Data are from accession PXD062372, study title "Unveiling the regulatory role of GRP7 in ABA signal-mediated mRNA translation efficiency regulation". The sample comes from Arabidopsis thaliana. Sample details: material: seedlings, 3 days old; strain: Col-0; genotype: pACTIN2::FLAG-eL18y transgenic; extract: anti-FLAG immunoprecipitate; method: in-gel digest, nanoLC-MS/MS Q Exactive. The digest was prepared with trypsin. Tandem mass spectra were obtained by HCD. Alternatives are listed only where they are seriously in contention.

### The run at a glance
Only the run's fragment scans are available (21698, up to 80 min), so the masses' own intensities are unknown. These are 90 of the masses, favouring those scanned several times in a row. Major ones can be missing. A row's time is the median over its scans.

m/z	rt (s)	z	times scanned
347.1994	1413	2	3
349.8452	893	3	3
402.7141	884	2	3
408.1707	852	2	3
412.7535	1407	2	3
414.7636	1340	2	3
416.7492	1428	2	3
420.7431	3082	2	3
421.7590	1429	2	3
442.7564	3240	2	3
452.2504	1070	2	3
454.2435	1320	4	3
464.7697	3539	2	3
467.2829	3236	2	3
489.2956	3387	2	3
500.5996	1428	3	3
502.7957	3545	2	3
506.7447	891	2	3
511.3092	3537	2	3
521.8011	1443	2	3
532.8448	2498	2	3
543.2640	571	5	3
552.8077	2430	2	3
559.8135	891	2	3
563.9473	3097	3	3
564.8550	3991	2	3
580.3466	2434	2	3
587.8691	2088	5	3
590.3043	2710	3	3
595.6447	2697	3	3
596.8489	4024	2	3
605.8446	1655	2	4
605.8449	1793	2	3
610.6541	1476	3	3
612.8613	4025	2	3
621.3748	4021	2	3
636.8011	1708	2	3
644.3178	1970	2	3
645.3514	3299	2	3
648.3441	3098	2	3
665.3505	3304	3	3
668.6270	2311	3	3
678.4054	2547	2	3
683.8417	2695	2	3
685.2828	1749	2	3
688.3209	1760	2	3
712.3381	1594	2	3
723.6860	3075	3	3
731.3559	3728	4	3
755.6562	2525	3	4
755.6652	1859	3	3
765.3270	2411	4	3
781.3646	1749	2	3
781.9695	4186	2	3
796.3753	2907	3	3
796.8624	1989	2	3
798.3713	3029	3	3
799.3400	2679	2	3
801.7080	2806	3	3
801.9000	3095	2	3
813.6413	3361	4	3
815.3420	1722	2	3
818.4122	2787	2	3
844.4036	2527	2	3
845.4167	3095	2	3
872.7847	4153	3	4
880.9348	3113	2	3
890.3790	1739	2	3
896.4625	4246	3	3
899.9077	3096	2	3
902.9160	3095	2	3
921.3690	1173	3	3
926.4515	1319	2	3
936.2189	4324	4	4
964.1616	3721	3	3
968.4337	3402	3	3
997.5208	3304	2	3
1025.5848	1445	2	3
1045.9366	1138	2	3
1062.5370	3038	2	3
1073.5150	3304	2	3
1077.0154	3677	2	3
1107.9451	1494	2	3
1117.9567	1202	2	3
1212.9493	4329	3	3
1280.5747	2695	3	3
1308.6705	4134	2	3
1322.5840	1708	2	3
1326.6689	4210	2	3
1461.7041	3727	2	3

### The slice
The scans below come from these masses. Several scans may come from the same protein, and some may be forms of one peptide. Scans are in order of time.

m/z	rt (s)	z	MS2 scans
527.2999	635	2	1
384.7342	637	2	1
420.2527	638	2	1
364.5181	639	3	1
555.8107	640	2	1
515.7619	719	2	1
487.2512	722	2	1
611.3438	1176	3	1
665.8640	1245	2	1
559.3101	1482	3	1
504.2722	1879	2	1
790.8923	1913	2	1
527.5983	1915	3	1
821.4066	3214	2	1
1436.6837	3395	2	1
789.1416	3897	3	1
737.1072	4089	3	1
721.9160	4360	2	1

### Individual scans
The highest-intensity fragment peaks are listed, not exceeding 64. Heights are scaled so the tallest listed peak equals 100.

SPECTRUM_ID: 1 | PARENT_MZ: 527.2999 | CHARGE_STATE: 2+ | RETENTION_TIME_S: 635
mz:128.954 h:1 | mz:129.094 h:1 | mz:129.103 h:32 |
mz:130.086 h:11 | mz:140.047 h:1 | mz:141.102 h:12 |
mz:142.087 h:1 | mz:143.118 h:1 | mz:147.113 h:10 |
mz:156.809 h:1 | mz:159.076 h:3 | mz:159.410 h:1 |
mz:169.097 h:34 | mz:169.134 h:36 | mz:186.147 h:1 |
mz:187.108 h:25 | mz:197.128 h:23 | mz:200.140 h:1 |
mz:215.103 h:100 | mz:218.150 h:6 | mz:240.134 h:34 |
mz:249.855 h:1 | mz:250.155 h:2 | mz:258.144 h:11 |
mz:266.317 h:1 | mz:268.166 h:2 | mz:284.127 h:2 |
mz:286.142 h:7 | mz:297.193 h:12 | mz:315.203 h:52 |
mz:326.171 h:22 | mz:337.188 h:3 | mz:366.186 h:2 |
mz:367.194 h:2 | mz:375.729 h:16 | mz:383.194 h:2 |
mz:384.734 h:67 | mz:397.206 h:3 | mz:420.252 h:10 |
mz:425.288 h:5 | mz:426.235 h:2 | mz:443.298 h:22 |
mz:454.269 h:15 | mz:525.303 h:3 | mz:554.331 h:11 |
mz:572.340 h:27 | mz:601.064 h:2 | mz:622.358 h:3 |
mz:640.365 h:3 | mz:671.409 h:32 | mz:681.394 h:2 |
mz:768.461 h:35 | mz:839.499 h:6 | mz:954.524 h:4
Peak labels: 147.113 y1, 218.150 y2, 315.203 y3, 443.298 y4, 572.340 y5, 671.409 y6, 768.461 y7, 384.734 y7 2+, 839.499 y8, 420.252 y8 2+, 954.524 y9, 215.103 b2, 286.142 b3, 383.194 b4, 129.103 y1-H2O, 130.086 y1-NH3, 200.140 y2-H2O, 297.193 y3-H2O, 425.288 y4-H2O, 554.331 y5-H2O, 375.729 y7-H2O 2+, 187.108 a2, 258.144 a3, 141.102 internal AP-CO, 169.097 internal AP, 169.134 internal PV-CO, 197.128 internal PV, 268.166 internal APV, 284.127 internal DAP, 326.171 internal PVE, 397.206 internal APVE, 426.235 internal EKPA, 454.269 internal PVEK, 622.358 internal PVEKPA
Best hit: VDAPVEKPAK, very high
Protein: Large ribosomal subunit protein eL6z (RPL6A, Q9FZ76)

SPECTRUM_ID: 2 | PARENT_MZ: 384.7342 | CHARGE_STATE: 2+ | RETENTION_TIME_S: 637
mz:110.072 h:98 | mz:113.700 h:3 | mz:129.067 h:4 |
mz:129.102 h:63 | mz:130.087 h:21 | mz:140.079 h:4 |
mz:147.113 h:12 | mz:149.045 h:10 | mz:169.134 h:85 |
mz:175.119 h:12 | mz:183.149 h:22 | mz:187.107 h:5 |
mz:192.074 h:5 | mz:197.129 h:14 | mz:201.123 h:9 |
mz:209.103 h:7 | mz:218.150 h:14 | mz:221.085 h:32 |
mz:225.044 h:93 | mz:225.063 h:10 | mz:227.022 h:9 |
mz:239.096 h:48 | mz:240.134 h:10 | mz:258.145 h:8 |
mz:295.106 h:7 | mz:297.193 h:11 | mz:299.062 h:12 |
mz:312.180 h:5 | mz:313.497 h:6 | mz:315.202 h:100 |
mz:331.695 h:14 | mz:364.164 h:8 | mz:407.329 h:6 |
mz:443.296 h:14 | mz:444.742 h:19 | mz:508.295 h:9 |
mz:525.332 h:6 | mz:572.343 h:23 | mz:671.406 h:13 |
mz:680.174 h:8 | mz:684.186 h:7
Compared with scan 1, this peptide measures about 285.13 Da lighter. Shared peaks include that scan's y1, y2, y3, y4, y5 and y6.
Peak labels: 147.113 y1, 218.150 y2, 315.202 y3, 443.296 y4, 572.343 y5, 671.406 y6, 197.129 b2, 129.102 y1-H2O, 130.087 y1-NH3, 201.123 y2-NH3, 297.193 y3-H2O, 169.134 a2
Best hit: PVEKPAK, very high
Protein: Large ribosomal subunit protein eL6z (RPL6A, Q9FZ76)

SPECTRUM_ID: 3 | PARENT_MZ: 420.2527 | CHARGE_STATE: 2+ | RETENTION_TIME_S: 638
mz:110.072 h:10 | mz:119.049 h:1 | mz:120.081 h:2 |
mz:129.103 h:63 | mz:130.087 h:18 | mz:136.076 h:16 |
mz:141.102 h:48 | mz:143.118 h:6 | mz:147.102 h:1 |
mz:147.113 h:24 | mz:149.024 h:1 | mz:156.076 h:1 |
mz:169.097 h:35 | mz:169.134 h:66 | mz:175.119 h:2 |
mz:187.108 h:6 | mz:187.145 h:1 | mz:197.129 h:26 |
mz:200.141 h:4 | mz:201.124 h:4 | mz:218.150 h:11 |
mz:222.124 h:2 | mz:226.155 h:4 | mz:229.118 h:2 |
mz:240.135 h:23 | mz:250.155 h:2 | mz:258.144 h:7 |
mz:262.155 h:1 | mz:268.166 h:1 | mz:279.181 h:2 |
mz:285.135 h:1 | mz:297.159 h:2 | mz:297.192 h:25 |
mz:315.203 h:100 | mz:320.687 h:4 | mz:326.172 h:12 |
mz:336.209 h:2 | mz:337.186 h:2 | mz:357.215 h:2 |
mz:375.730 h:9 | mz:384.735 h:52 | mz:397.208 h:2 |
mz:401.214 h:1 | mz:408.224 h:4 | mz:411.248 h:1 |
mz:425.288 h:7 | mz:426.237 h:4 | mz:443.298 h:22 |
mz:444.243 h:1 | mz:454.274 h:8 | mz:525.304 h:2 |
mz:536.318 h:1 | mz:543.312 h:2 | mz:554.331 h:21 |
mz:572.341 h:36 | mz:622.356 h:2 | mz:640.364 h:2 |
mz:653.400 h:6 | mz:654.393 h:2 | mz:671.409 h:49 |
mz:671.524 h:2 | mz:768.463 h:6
Relative to scan 2, this peptide measures about 71.04 Da heavier. The peaks in common include that scan's y1, y2, y3, y4, y5 and y6. Shifted by that mass: that scan's b2 to 268.166 (b3 here).
Peak labels: 147.113 y1, 218.150 y2, 315.203 y3, 443.298 y4, 572.341 y5, 671.409 y6, 336.209 y6 2+, 768.463 y7, 384.735 y7 2+, 169.097 b2, 268.166 b3, 397.208 b4, 525.304 b5, 622.356 b6, 129.103 y1-H2O, 130.087 y1-NH3, 200.141 y2-H2O, 201.124 y2-NH3, 297.192 y3-H2O, 425.288 y4-H2O, 554.331 y5-H2O, 653.400 y6-H2O, 375.730 y7-H2O 2+, 250.155 b3-H2O, 141.102 a2, 411.248 precursor-H2O 2+, 169.134 internal PV-CO, 197.129 internal PV, 226.155 internal KP, 229.118 internal VE, 240.135 internal EK-H2O, 258.144 internal EK, 326.172 internal PVE, 357.215 internal VEK, 426.237 internal EKPA
Best hit: APVEKPAK, very high
Protein: Large ribosomal subunit protein eL6z (RPL6A, Q9FZ76)

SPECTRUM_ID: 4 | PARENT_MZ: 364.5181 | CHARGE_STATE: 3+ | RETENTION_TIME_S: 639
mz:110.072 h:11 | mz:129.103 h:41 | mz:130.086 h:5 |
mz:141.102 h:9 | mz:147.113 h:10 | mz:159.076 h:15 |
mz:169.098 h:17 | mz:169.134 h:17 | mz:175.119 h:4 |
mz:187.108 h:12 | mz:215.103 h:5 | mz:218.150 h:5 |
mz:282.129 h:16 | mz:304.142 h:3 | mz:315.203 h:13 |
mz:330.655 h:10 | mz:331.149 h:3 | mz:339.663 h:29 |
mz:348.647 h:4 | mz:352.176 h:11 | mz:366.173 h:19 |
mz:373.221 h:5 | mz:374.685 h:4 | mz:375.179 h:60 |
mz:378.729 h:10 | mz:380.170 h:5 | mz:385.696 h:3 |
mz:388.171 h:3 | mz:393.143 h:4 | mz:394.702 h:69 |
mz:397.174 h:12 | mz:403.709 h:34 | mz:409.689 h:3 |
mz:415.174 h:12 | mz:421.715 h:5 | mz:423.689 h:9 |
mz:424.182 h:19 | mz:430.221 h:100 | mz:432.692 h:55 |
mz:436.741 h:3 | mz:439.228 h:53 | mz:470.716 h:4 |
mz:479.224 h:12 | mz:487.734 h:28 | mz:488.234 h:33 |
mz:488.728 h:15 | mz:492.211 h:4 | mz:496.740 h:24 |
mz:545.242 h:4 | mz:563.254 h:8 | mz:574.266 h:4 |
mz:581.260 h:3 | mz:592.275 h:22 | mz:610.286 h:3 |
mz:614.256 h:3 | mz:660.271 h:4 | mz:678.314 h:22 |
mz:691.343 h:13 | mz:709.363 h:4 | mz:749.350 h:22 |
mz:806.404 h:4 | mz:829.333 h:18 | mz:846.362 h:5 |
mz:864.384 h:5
Relative to scan 1, this peptide measures about 37.95 Da heavier. Shared peaks include scan 1's b2, y1, y2 and y3. Shifted by that mass, divided by the ion's charge: that scan's y5 to 610.286, y6 to 709.363, y7 to 806.404, y7 2+ to 403.709, y8 2+ to 439.228.
Peak labels: 147.113 y1, 218.150 y2, 315.203 y3, 610.286 y5, 709.363 y6, 806.404 y7, 403.709 y7 2+, 439.228 y8 2+, 496.740 y9 2+, 215.103 b2, 129.103 y1-H2O, 130.086 y1-NH3, 592.275 y5-H2O, 691.343 y6-H2O, 394.702 y7-H2O 2+, 430.221 y8-H2O 2+, 487.734 y9-H2O 2+, 380.170 b7-H2O 2+, 187.108 a2, 141.102 internal AP-CO, 169.098 internal AP, 393.143 internal E(+37.95)KP, 492.211 internal PVE(+37.95)K, 488.234 y9-H2O 2+ iso1
Best hit: VDAPVEKPAK, carrying a calcium ion in place of two protons (+37.947 Da) at an undetermined site, high
Protein: Large ribosomal subunit protein eL6z (RPL6A, Q9FZ76)

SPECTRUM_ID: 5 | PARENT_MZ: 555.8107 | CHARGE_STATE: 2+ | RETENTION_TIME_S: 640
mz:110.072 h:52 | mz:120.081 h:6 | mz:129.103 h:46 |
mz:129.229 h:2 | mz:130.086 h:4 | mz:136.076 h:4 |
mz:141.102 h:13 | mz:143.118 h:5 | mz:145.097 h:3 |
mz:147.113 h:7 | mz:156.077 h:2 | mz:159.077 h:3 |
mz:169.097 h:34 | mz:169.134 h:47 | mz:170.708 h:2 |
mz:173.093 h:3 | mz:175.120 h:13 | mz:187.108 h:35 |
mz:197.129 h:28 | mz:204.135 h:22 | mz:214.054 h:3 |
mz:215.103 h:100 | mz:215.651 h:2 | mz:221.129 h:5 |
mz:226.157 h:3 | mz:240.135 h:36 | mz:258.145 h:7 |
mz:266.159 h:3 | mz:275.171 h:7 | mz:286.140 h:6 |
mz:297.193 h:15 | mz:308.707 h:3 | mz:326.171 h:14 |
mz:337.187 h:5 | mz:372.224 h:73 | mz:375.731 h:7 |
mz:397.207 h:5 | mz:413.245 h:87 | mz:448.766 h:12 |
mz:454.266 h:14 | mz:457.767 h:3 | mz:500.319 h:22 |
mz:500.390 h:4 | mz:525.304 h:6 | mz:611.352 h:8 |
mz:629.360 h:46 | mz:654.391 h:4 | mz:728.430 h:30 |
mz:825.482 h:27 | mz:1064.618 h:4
Peak labels: none made
Best hit: unknown

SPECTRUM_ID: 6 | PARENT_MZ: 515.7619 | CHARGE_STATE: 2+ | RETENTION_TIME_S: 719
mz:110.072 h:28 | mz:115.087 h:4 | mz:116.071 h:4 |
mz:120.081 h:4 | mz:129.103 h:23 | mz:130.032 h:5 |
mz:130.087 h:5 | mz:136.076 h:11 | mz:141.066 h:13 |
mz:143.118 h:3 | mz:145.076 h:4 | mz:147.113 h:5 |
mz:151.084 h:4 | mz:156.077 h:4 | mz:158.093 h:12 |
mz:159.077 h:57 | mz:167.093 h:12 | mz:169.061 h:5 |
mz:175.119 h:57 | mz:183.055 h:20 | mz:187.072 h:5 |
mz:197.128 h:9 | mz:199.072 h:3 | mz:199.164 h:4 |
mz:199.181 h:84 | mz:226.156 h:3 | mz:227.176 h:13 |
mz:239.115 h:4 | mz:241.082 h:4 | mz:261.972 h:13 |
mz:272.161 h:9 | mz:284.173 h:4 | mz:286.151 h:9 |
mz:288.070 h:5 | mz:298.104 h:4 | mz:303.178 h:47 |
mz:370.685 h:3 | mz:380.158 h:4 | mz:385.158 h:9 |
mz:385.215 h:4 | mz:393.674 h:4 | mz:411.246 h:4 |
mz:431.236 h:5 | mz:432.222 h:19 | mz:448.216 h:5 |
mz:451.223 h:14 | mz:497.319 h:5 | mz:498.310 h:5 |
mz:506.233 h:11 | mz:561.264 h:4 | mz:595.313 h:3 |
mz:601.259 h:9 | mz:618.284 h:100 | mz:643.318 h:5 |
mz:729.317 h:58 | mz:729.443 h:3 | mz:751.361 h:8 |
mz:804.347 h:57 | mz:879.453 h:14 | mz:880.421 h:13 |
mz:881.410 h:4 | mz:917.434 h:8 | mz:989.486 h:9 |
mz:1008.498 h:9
Peak labels: 175.119 y1, 303.178 y2, 432.222 y3, 561.264 y4, 618.284 y5, 804.347 y6, 917.434 y7, 227.176 b2, 158.093 y1-NH3, 286.151 y2-NH3, 601.259 y5-NH3, 393.674 y6-H2O 2+, 199.181 a2, 159.077 internal GE-CO, 169.061 internal GE-H2O, 187.072 internal GE
Best hit: LLE(+57.02)GEEQR, moderate

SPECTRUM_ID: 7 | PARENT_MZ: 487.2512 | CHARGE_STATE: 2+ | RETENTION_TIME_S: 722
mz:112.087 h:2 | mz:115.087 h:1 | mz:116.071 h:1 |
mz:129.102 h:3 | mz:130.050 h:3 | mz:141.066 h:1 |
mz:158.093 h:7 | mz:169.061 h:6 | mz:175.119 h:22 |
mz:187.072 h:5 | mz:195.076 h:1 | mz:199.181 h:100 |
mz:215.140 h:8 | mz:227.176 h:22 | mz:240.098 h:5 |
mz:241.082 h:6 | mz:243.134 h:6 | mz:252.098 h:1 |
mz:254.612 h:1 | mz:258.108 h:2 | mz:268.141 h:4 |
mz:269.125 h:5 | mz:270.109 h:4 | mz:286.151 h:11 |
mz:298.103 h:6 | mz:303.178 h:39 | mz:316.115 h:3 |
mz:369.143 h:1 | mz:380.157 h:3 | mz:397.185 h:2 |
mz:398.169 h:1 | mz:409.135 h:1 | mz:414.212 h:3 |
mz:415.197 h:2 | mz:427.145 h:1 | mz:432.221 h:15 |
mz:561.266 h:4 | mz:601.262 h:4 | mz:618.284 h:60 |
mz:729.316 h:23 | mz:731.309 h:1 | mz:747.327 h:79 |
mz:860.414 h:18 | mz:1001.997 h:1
Peak labels: 175.119 y1, 303.178 y2, 432.221 y3, 561.266 y4, 618.284 y5, 747.327 y6, 860.414 y7, 227.176 b2, 158.093 y1-NH3, 286.151 y2-NH3, 414.212 y3-H2O, 415.197 y3-NH3, 601.262 y5-NH3, 729.316 y6-H2O, 199.181 a2, 169.061 internal EG-H2O, 187.072 internal EG, 215.140 internal LE-CO, 240.098 internal EQ-H2O, 243.134 internal LE, 258.108 internal EQ, 298.103 internal EGE-H2O, 316.115 internal EGE, 112.087 immonium R-NH3
Best hit: LLEGEEQR, very high

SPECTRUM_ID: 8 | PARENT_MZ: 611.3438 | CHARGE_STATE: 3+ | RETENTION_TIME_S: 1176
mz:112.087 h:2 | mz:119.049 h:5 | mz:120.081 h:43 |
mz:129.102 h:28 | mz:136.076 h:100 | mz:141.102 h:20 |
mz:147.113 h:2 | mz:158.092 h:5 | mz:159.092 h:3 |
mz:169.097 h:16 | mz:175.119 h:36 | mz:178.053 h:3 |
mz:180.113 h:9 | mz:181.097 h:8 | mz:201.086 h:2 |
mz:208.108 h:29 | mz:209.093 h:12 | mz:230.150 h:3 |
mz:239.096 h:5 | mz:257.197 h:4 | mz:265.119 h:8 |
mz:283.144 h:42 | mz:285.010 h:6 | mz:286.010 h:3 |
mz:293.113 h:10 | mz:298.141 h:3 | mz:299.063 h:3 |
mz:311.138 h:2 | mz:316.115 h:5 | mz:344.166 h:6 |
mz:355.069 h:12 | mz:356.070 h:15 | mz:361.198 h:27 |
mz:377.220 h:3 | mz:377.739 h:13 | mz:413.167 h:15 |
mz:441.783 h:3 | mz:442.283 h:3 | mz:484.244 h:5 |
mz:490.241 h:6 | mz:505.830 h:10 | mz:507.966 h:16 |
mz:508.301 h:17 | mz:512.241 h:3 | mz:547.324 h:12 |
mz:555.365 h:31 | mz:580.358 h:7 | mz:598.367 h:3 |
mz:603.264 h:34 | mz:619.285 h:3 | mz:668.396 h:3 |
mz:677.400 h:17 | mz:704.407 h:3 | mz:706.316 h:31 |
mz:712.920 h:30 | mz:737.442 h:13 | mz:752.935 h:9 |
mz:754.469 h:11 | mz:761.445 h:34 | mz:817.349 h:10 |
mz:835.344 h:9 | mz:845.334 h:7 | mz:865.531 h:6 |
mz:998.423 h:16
Peak labels: 175.119 y1, 754.469 y6, 377.739 y6 2+, 441.783 y7 2+, 505.830 y8 2+, 555.365 y9 2+, 677.400 y11 2+, 712.920 y12 2+, 761.445 y13 2+, 507.966 y13 3+, 311.138 b2, 158.092 y1-NH3, 737.442 y6-NH3, 865.531 y7-NH3, 668.396 y11-H2O 2+, 704.407 y12-NH3 2+, 752.935 y13-NH3 2+, 283.144 a2, 141.102 internal PA-CO, 169.097 internal PA, 201.086 internal AE, 257.197 internal KK, 298.141 internal PAE, 316.115 internal AED, 413.167 internal PAED, 580.358 internal PLVNR, 112.087 immonium R-NH3, 120.081 immonium F, 136.076 immonium Y, 442.283 y7 2+ iso1, 508.301 y13 3+ iso1
Best hit: FYPAEDVKKPLVNRR, very high
Protein: Large ribosomal subunit protein eL6z (RPL6A, Q9FZ76)

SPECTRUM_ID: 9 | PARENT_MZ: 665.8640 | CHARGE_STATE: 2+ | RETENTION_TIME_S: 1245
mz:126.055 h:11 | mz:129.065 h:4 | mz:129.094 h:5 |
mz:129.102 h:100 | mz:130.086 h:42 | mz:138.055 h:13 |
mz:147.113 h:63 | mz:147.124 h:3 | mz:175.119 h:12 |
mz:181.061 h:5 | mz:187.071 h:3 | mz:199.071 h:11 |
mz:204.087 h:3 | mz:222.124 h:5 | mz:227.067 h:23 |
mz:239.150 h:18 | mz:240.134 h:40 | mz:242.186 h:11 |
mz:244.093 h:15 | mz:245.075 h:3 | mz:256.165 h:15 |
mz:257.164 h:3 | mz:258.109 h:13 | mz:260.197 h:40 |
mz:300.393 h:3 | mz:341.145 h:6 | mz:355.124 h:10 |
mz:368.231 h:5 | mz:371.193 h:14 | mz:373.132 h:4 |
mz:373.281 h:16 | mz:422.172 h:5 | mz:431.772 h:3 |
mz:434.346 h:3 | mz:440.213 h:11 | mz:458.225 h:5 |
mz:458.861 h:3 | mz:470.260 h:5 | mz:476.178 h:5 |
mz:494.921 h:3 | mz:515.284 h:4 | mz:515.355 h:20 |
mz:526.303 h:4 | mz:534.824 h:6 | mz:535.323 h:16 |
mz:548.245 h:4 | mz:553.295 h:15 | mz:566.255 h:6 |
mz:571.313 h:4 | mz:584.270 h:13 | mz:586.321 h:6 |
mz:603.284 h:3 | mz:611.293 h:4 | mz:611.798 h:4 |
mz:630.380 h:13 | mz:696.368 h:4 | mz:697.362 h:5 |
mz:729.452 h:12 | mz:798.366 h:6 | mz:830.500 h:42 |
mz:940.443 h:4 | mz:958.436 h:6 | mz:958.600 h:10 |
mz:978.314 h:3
Peak labels: 147.113 y1, 260.197 y2, 373.281 y3, 515.355 y5, 630.380 y6, 729.452 y7, 830.500 y8, 958.600 y9, 245.075 b2, 373.132 b3, 958.436 b9, 129.102 y1-H2O, 130.086 y1-NH3, 242.186 y2-H2O, 534.824 y10-H2O 2+, 535.323 y10-NH3 2+, 227.067 b2-H2O, 355.124 b3-H2O, 584.270 b5-H2O, 798.366 b7-H2O, 940.443 b9-H2O, 187.071 internal DA, 244.093 internal DQ, 256.165 internal AAL, 258.109 internal DAA, 371.193 internal DAAL
Best hit: EDQKTVDAALIK, very high
Protein: Large ribosomal subunit protein eL6z (RPL6A, Q9FZ76)

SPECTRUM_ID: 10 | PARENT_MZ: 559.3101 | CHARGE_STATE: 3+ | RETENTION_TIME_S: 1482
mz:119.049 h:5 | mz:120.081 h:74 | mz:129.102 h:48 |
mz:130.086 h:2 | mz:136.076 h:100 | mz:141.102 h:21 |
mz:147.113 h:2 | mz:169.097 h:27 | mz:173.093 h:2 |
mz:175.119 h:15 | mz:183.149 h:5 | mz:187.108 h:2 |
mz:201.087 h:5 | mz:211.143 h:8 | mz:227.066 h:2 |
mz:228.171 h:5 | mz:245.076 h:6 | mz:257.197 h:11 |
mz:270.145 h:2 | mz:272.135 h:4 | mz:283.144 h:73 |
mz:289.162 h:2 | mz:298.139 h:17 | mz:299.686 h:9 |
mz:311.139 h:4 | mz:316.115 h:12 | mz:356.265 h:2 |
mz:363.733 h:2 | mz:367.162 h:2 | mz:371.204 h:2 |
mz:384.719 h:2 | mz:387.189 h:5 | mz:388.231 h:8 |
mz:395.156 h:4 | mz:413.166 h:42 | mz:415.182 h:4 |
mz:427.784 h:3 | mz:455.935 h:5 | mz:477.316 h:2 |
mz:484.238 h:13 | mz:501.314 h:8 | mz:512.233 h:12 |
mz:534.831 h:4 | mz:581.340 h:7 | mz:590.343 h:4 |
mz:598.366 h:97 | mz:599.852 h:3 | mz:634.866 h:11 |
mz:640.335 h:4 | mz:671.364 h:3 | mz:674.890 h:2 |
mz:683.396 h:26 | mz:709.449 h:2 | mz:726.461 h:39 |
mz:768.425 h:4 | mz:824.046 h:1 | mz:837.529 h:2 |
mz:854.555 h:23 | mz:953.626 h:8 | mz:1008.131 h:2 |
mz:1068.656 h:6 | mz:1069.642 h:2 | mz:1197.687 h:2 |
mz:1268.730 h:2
Compared with scan 8, the neutral mass is about 156.10 Da lighter. Shared peaks include scan 8's b2 and y1. Moved by the same mass, divided by the ion's charge: scan 8's y6 to 598.366 (y5 here), y6 2+ to 299.686 (y5 2+ here), y7 2+ to 363.733 (y6 2+ here), y8 2+ to 427.784 (y7 2+ here), y9 2+ to 477.316 (y8 2+ here).
Peak labels: 175.119 y1, 289.162 y2, 388.231 y3, 501.314 y4, 598.366 y5, 299.686 y5 2+, 726.461 y6, 363.733 y6 2+, 854.555 y7, 427.784 y7 2+, 953.626 y8, 477.316 y8 2+, 1068.656 y9, 534.831 y9 2+, 1197.687 y10, 1268.730 y11, 634.866 y11 2+, 683.396 y12 2+, 455.935 y12 3+, 311.139 b2, 272.135 y2-NH3, 371.204 y3-NH3, 581.340 y5-NH3, 837.529 y7-NH3, 590.343 y10-H2O 2+, 283.144 a2, 141.102 internal PA-CO, 169.097 internal PA, 173.093 internal AE-CO, 183.149 internal PL-CO, 201.087 internal AE, 211.143 internal PL, 227.066 internal ED-H2O, 228.171 internal VK, 245.076 internal ED, 257.197 internal KK, 298.139 internal PAE, 316.115 internal AED, 356.265 internal VKK, 413.166 internal PAED, 415.182 internal AEDV, 512.233 internal PAEDV, 120.081 immonium F, 136.076 immonium Y
Best hit: FYPAEDVKKPLVNR, very high
Protein: Large ribosomal subunit protein eL6z (RPL6A, Q9FZ76)

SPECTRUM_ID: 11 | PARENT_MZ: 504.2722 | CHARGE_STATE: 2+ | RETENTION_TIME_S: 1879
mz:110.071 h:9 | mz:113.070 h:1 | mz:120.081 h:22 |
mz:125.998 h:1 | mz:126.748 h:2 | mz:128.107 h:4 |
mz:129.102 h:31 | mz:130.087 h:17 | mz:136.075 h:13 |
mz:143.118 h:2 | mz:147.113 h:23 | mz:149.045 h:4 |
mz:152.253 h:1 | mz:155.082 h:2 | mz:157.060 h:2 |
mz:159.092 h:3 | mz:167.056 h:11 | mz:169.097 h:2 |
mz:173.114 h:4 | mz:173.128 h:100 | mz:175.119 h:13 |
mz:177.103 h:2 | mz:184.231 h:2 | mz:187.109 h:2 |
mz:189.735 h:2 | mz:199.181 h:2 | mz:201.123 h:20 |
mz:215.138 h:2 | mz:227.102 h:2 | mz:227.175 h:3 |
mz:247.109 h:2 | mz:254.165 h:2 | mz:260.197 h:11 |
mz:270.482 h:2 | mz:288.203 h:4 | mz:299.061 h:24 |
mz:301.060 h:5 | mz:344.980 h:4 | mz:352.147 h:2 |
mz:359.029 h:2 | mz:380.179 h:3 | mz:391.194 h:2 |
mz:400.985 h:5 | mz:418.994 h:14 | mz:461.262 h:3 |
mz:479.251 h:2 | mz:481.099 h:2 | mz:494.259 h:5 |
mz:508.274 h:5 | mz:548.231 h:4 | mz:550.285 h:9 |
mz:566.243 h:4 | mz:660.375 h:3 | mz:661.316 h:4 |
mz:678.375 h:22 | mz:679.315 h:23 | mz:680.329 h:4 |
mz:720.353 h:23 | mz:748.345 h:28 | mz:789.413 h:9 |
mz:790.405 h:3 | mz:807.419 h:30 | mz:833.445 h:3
Peak labels: 147.113 y1, 260.197 y2, 508.274 y4, 678.375 y6, 807.419 y7, 201.123 b2, 748.345 b7, 129.102 y1-H2O, 130.087 y1-NH3, 660.375 y6-H2O, 789.413 y7-H2O, 790.405 y7-NH3, 173.128 a2, 720.353 a7
Best hit: SIEAVPELK with a sodium ion in place of a proton (+21.982 Da) (unlocalised), high
Protein: Large ribosomal subunit protein eL6z (RPL6A, Q9FZ76)

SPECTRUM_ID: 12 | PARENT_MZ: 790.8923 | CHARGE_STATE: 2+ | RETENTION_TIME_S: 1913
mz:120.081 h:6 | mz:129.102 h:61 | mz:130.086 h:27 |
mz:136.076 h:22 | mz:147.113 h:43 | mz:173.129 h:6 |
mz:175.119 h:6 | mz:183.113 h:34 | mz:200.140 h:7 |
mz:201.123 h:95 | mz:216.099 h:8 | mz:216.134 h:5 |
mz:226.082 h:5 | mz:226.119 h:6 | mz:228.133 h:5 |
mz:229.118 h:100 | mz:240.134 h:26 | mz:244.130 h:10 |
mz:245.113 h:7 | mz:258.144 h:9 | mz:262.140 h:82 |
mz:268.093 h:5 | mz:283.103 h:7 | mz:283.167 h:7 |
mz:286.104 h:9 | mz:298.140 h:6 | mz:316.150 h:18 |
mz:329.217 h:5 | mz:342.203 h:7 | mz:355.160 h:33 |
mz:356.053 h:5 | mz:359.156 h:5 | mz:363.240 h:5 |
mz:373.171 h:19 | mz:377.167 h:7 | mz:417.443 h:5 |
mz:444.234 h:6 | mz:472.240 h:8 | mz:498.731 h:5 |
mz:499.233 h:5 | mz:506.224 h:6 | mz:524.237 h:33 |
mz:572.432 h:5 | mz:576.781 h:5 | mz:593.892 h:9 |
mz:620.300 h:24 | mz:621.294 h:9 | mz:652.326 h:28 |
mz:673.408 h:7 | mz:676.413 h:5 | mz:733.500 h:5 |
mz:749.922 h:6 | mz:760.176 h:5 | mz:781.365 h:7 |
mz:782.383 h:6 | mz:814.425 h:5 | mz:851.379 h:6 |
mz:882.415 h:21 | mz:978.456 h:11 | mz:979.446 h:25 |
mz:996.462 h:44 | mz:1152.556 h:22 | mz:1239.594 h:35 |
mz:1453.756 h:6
Peak labels: 147.113 y1, 262.140 y2, 377.167 y3, 524.237 y4, 652.326 y5, 781.365 y6, 882.415 y7, 996.462 y8, 498.731 y8 2+, 1152.556 y10, 576.781 y10 2+, 1239.594 y11, 620.300 y11 2+, 229.118 b2, 342.203 b3, 129.102 y1-H2O, 130.086 y1-NH3, 244.130 y2-H2O, 245.113 y2-NH3, 359.156 y3-H2O, 506.224 y4-H2O, 978.456 y8-H2O, 979.446 y8-NH3, 201.123 a2, 782.383 precursor-NH3 2+, 216.099 internal NT, 240.134 internal EK-H2O, 258.144 internal EK, 298.140 internal DIS-H2O, 316.150 internal DIS, 373.171 internal DISG, 120.081 immonium F, 499.233 y8 2+ iso1
Best hit: IDISGVNTEKFDDK, very high
Protein: Large ribosomal subunit protein eL6z (RPL6A, Q9FZ76)

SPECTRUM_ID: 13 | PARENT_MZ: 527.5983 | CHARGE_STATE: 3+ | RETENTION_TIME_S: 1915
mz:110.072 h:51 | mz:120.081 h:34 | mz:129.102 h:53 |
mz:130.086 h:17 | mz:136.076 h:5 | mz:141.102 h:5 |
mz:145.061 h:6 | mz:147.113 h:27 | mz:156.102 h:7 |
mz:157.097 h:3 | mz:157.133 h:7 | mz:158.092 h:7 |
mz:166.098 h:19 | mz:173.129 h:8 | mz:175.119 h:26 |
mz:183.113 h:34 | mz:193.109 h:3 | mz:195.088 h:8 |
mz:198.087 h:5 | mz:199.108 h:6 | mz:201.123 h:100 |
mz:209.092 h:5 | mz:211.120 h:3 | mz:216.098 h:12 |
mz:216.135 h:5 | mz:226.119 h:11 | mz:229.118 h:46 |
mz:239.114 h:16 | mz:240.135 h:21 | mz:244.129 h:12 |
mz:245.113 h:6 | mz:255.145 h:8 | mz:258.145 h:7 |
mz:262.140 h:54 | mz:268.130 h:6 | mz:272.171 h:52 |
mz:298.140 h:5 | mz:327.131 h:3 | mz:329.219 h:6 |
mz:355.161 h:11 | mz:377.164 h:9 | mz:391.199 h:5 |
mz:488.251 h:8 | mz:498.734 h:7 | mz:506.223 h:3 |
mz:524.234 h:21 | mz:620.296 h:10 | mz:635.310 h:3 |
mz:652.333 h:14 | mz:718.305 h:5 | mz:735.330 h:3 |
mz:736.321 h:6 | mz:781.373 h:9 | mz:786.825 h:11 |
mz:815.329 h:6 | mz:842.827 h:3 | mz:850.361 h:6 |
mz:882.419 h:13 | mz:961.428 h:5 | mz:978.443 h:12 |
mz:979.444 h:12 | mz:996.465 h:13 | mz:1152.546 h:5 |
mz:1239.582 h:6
The same neutral mass as scan 12, in a different charge state and at about the same time. Shared peaks include scan 12's y5, y6, y7, y8, y8 2+, y10, y11 and y11 2+.
Peak labels: 147.113 y1, 262.140 y2, 377.164 y3, 524.234 y4, 652.333 y5, 781.373 y6, 882.419 y7, 996.465 y8, 498.734 y8 2+, 1152.546 y10, 1239.582 y11, 620.296 y11 2+, 229.118 b2, 129.102 y1-H2O, 130.086 y1-NH3, 244.129 y2-H2O, 245.113 y2-NH3, 506.223 y4-H2O, 635.310 y5-NH3, 979.444 y8-NH3, 201.123 a2, 145.061 internal SG, 157.097 internal GV, 198.087 internal NT-H2O, 216.098 internal NT, 240.135 internal EK-H2O, 258.145 internal EK, 391.199 internal KFD, 120.081 immonium F
Best hit: IDISGVNTEKFDDK, very high
Protein: Large ribosomal subunit protein eL6z (RPL6A, Q9FZ76)

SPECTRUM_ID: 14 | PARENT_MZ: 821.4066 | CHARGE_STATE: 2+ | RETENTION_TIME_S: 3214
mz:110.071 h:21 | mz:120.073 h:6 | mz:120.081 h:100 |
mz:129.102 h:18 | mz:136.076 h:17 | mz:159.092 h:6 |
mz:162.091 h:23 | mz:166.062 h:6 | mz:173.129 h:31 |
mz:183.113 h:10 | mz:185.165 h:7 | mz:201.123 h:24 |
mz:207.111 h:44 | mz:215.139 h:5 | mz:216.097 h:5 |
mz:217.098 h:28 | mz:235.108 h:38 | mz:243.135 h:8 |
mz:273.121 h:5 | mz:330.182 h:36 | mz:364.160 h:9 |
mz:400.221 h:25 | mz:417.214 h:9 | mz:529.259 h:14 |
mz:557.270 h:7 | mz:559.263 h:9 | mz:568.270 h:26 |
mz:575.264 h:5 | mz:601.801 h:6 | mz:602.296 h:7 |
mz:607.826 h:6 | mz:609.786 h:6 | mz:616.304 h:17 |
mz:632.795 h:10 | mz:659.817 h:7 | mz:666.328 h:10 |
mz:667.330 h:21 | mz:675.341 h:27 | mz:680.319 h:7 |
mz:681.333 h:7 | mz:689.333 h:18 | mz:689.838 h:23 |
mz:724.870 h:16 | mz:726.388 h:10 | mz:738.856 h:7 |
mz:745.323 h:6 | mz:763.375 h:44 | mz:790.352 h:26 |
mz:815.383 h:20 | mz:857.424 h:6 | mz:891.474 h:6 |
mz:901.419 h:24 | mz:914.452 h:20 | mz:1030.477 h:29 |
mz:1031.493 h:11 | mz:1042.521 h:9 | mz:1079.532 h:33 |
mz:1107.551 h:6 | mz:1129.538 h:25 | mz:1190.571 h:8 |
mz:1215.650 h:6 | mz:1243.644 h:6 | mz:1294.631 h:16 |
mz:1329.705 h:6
Peak labels: 529.259 y4, 666.328 y5, 763.375 y6, 891.474 y7, 1079.532 y9, 1294.631 y11, 235.108 b2, 557.270 b10 2+, 632.795 b11 2+, 689.333 b12 2+, 738.856 b13 2+, 1190.571 y10-NH3, 217.098 b2-H2O, 330.182 b3-H2O, 417.214 b4-H2O, 602.296 b6-H2O, 680.319 b12-H2O 2+, 207.111 a2, 173.129 internal SL-CO, 183.113 internal SL-H2O, 201.123 internal SL, 216.097 internal SQ, 273.121 internal SQG, 110.071 immonium H, 120.081 immonium F, 689.838 b12 2+ iso1
Best hit: FSLSQGMKPHELVF, carrying a sodium ion in place of a proton (+21.982 Da) at an undetermined site, high
Protein: Large ribosomal subunit protein eL6z (RPL6A, Q9FZ76)

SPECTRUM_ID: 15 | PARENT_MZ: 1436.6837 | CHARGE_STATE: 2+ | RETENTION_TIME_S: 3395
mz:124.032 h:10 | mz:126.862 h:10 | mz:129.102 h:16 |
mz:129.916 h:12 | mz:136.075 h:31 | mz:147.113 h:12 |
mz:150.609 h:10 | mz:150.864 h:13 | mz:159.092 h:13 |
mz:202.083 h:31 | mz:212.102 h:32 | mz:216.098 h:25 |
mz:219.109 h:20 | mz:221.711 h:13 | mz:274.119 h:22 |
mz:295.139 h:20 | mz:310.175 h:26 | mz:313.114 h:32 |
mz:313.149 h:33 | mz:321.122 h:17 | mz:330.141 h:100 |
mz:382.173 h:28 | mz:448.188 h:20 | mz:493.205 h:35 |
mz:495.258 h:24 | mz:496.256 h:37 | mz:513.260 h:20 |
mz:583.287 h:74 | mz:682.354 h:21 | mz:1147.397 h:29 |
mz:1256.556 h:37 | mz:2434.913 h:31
Peak labels: 147.113 y1, 310.175 y2, 496.256 y3, 583.287 y4, 682.354 y5, 202.083 b2, 330.141 b3, 493.205 b4, 129.102 y1-H2O, 313.114 b3-NH3, 212.102 internal PN, 216.098 internal NT, 274.119 internal SW, 295.139 internal PNT-H2O, 313.149 internal PNT, 136.075 immonium Y, 159.092 immonium W
Best hit: SNQYPNTSLVQVEGVNTTEEVSWYK, high
Protein: Large ribosomal subunit protein eL33w (RPL35AA, Q9LMK0)

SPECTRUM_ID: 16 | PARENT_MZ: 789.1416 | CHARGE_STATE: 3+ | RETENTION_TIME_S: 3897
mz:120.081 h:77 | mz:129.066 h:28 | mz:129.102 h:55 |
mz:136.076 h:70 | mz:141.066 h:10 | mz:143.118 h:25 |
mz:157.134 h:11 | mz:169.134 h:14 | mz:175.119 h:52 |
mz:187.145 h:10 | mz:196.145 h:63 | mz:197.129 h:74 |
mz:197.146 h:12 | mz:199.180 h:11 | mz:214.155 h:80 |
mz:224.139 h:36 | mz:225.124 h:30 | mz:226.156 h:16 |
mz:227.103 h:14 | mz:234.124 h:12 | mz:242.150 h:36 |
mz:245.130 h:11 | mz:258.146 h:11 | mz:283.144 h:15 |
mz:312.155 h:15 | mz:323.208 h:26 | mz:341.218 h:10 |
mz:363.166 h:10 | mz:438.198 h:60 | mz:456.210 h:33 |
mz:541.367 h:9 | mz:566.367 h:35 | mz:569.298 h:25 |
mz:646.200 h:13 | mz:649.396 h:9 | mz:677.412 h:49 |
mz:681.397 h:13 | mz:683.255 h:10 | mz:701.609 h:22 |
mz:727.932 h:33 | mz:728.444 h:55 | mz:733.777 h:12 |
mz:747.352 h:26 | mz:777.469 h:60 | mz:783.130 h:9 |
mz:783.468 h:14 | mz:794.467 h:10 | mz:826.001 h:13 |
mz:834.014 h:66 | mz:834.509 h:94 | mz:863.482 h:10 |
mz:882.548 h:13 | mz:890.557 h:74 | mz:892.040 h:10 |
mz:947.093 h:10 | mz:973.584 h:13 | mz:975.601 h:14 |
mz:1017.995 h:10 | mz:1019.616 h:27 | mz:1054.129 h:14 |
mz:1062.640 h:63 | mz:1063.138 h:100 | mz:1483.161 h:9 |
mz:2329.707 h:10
Peak labels: 175.119 y1, 541.367 y4, 677.412 y12 2+, 727.932 y13 2+, 777.469 y14 2+, 834.014 y15 2+, 890.557 y16 2+, 947.093 y17 2+, 975.601 y18 2+, 1062.640 y20 2+, 242.150 b2, 1054.129 y20-NH3 2+, 224.139 b2-H2O, 225.124 b2-NH3, 312.155 b3-NH3, 456.210 b5-NH3, 569.298 b6-NH3, 681.397 b7-H2O, 794.467 b8-H2O, 214.155 a2, 783.130 precursor-H2O 3+, 783.468 precursor-NH3 3+, 169.134 internal VP-CO, 197.129 internal VP, 245.130 internal PF, 258.146 internal SGL, 120.081 immonium F, 834.509 y15 2+ iso1, 1063.138 y20 2+ iso1
Best hit: QLSSGLLLVTGPFKINGVPLRR, very high
Protein: Large ribosomal subunit protein eL6z (RPL6A, Q9FZ76)

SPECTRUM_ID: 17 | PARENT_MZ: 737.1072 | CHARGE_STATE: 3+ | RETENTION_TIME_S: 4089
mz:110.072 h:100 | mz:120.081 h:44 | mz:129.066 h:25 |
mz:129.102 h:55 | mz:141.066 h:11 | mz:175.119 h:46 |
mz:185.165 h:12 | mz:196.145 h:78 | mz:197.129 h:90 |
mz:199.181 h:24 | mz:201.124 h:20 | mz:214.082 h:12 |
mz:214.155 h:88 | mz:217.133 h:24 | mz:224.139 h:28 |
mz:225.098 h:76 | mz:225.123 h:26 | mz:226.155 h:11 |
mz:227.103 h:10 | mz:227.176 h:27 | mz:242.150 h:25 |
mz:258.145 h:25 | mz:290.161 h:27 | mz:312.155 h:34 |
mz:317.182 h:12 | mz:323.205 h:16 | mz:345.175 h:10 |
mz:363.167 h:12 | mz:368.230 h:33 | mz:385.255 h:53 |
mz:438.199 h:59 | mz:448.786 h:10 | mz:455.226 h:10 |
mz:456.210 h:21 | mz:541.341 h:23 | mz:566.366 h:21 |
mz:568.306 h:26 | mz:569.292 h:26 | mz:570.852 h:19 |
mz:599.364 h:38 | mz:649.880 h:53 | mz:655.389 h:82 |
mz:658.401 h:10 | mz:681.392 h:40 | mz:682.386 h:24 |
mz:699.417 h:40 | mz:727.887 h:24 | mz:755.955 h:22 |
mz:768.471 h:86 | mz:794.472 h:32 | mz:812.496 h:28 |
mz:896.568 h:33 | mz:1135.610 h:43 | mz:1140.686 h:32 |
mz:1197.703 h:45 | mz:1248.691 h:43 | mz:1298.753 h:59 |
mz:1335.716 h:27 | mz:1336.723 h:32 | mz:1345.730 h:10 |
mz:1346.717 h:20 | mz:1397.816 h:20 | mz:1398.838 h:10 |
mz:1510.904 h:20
Compared with scan 16, the neutral mass is about 156.10 Da lighter. Recurring here: that scan's b2 and y1. Shifted by that mass, divided by the ion's charge: scan 16's y4 to 385.255 (y3 here), y12 2+ to 599.364 (y11 2+ here), y13 2+ to 649.880 (y12 2+ here), y15 2+ to 755.955 (y14 2+ here).
Peak labels: 175.119 y1, 385.255 y3, 541.341 y5, 655.389 y6, 768.471 y7, 896.568 y8, 448.786 y8 2+, 1140.686 y10, 570.852 y10 2+, 1197.703 y11, 599.364 y11 2+, 1298.753 y12, 649.880 y12 2+, 1397.816 y13, 1510.904 y14, 755.955 y14 2+, 242.150 b2, 812.496 b8, 368.230 y3-NH3, 224.139 b2-H2O, 225.123 b2-NH3, 312.155 b3-NH3, 455.226 b5-H2O, 456.210 b5-NH3, 568.306 b6-H2O, 569.292 b6-NH3, 681.392 b7-H2O, 682.386 b7-NH3, 794.472 b8-H2O, 214.155 a2, 197.129 internal VP, 199.181 internal LL-CO, 201.124 internal LS, 227.176 internal LL, 258.145 internal SGL, 345.175 internal LSSG, 120.081 immonium F
Best hit: QLSSGLLLVTGPFKINGVPLR, very high
Protein: Large ribosomal subunit protein eL6z (RPL6A, Q9FZ76)
Apparently also in the isolation window: HSIGC(+57.02)LFWLLAR (2+), giving 225.098 b2, 658.401 y5, 1135.610 y9, 1248.691 y10, 1335.716 y11

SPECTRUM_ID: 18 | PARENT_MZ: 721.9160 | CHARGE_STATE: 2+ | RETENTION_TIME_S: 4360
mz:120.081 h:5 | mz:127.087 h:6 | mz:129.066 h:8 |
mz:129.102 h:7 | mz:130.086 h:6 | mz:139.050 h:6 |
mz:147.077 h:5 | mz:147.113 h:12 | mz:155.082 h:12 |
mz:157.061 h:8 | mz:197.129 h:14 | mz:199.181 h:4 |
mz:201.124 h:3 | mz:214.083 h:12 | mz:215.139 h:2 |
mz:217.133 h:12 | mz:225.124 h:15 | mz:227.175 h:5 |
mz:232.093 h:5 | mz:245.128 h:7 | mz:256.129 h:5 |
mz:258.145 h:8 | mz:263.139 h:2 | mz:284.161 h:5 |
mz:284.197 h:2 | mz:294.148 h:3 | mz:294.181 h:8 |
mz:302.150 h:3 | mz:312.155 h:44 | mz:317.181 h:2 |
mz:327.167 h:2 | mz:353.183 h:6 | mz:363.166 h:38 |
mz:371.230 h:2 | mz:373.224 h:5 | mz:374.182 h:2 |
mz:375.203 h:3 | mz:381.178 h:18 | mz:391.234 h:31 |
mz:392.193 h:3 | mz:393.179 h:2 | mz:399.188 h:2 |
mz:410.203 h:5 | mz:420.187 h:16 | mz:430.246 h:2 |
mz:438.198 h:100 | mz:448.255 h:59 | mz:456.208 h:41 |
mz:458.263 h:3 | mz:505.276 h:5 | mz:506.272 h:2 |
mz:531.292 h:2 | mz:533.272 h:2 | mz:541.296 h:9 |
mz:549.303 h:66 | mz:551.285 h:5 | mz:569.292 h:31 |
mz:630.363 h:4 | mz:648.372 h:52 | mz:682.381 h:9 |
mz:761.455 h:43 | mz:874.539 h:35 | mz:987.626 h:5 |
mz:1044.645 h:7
Peak labels: 147.113 y1, 294.181 y2, 391.234 y3, 448.255 y4, 549.303 y5, 648.372 y6, 761.455 y7, 874.539 y8, 987.626 y9, 1044.645 y10, 225.124 b2, 312.155 b3, 399.188 b4, 456.208 b5, 569.292 b6, 682.381 b7, 129.102 y1-H2O, 130.086 y1-NH3, 373.224 y3-H2O, 430.246 y4-H2O, 531.292 y5-H2O, 630.363 y6-H2O, 294.148 b3-H2O, 381.178 b4-H2O, 438.198 b5-H2O, 551.285 b6-H2O, 197.129 a2, 284.161 a3, 541.296 a6, 127.087 internal GP-CO, 155.082 internal GP, 199.181 internal LL-CO, 201.124 internal LS, 214.083 internal SSG-H2O, 217.133 internal PF-CO, 227.175 internal LL, 232.093 internal SSG, 245.128 internal PF, 256.129 internal TGP, 258.145 internal SGL, 284.197 internal GLL, 302.150 internal GPF, 371.230 internal SGLL, 120.081 immonium F
Best hit: (-17.03)-QLSSGLLLVTGPFK, very high
Protein: Large ribosomal subunit protein eL6z (RPL6A, Q9FZ76)

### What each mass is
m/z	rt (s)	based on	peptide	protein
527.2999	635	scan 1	VDAPVEKPAK	RPL6A
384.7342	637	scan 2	PVEKPAK	RPL6A
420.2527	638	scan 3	APVEKPAK	RPL6A
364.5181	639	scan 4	VDAPVEKPAK, carrying a calcium ion in place of two protons (+37.947 Da) at an undetermined site	RPL6A
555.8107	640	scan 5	unlabelled	-
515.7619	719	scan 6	LLE(+57.02)GEEQR (uncertain)	-
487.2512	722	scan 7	LLEGEEQR	-
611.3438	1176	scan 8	FYPAEDVKKPLVNRR	RPL6A
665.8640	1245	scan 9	EDQKTVDAALIK	RPL6A
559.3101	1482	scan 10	FYPAEDVKKPLVNR	RPL6A
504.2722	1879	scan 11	SIEAVPELK + a sodium ion in place of a proton (+21.982 Da) (site open)	RPL6A
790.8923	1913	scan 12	IDISGVNTEKFDDK	RPL6A
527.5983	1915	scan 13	IDISGVNTEKFDDK	RPL6A
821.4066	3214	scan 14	FSLSQGMKPHELVF with a sodium ion in place of a proton (+21.982 Da); the site is not settled	RPL6A
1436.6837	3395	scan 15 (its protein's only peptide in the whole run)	SNQYPNTSLVQVEGVNTTEEVSWYK	RPL35AA (rests on one peptide)
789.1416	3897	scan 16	QLSSGLLLVTGPFKINGVPLRR	RPL6A
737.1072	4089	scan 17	QLSSGLLLVTGPFKINGVPLR	RPL6A
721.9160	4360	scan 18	(-17.03)-QLSSGLLLVTGPFK	RPL6A

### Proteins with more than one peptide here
- Scans 1, 2, 3, 4, 8, 9, 10, 11, 12, 13, 14, 16, 17 and 18: 12 peptides of Large ribosomal subunit protein eL6z (RPL6A, Q9FZ76). These scans cover residues 54-78, 112-133, 146-159, 193-213 and 220-233 of its 233 residues.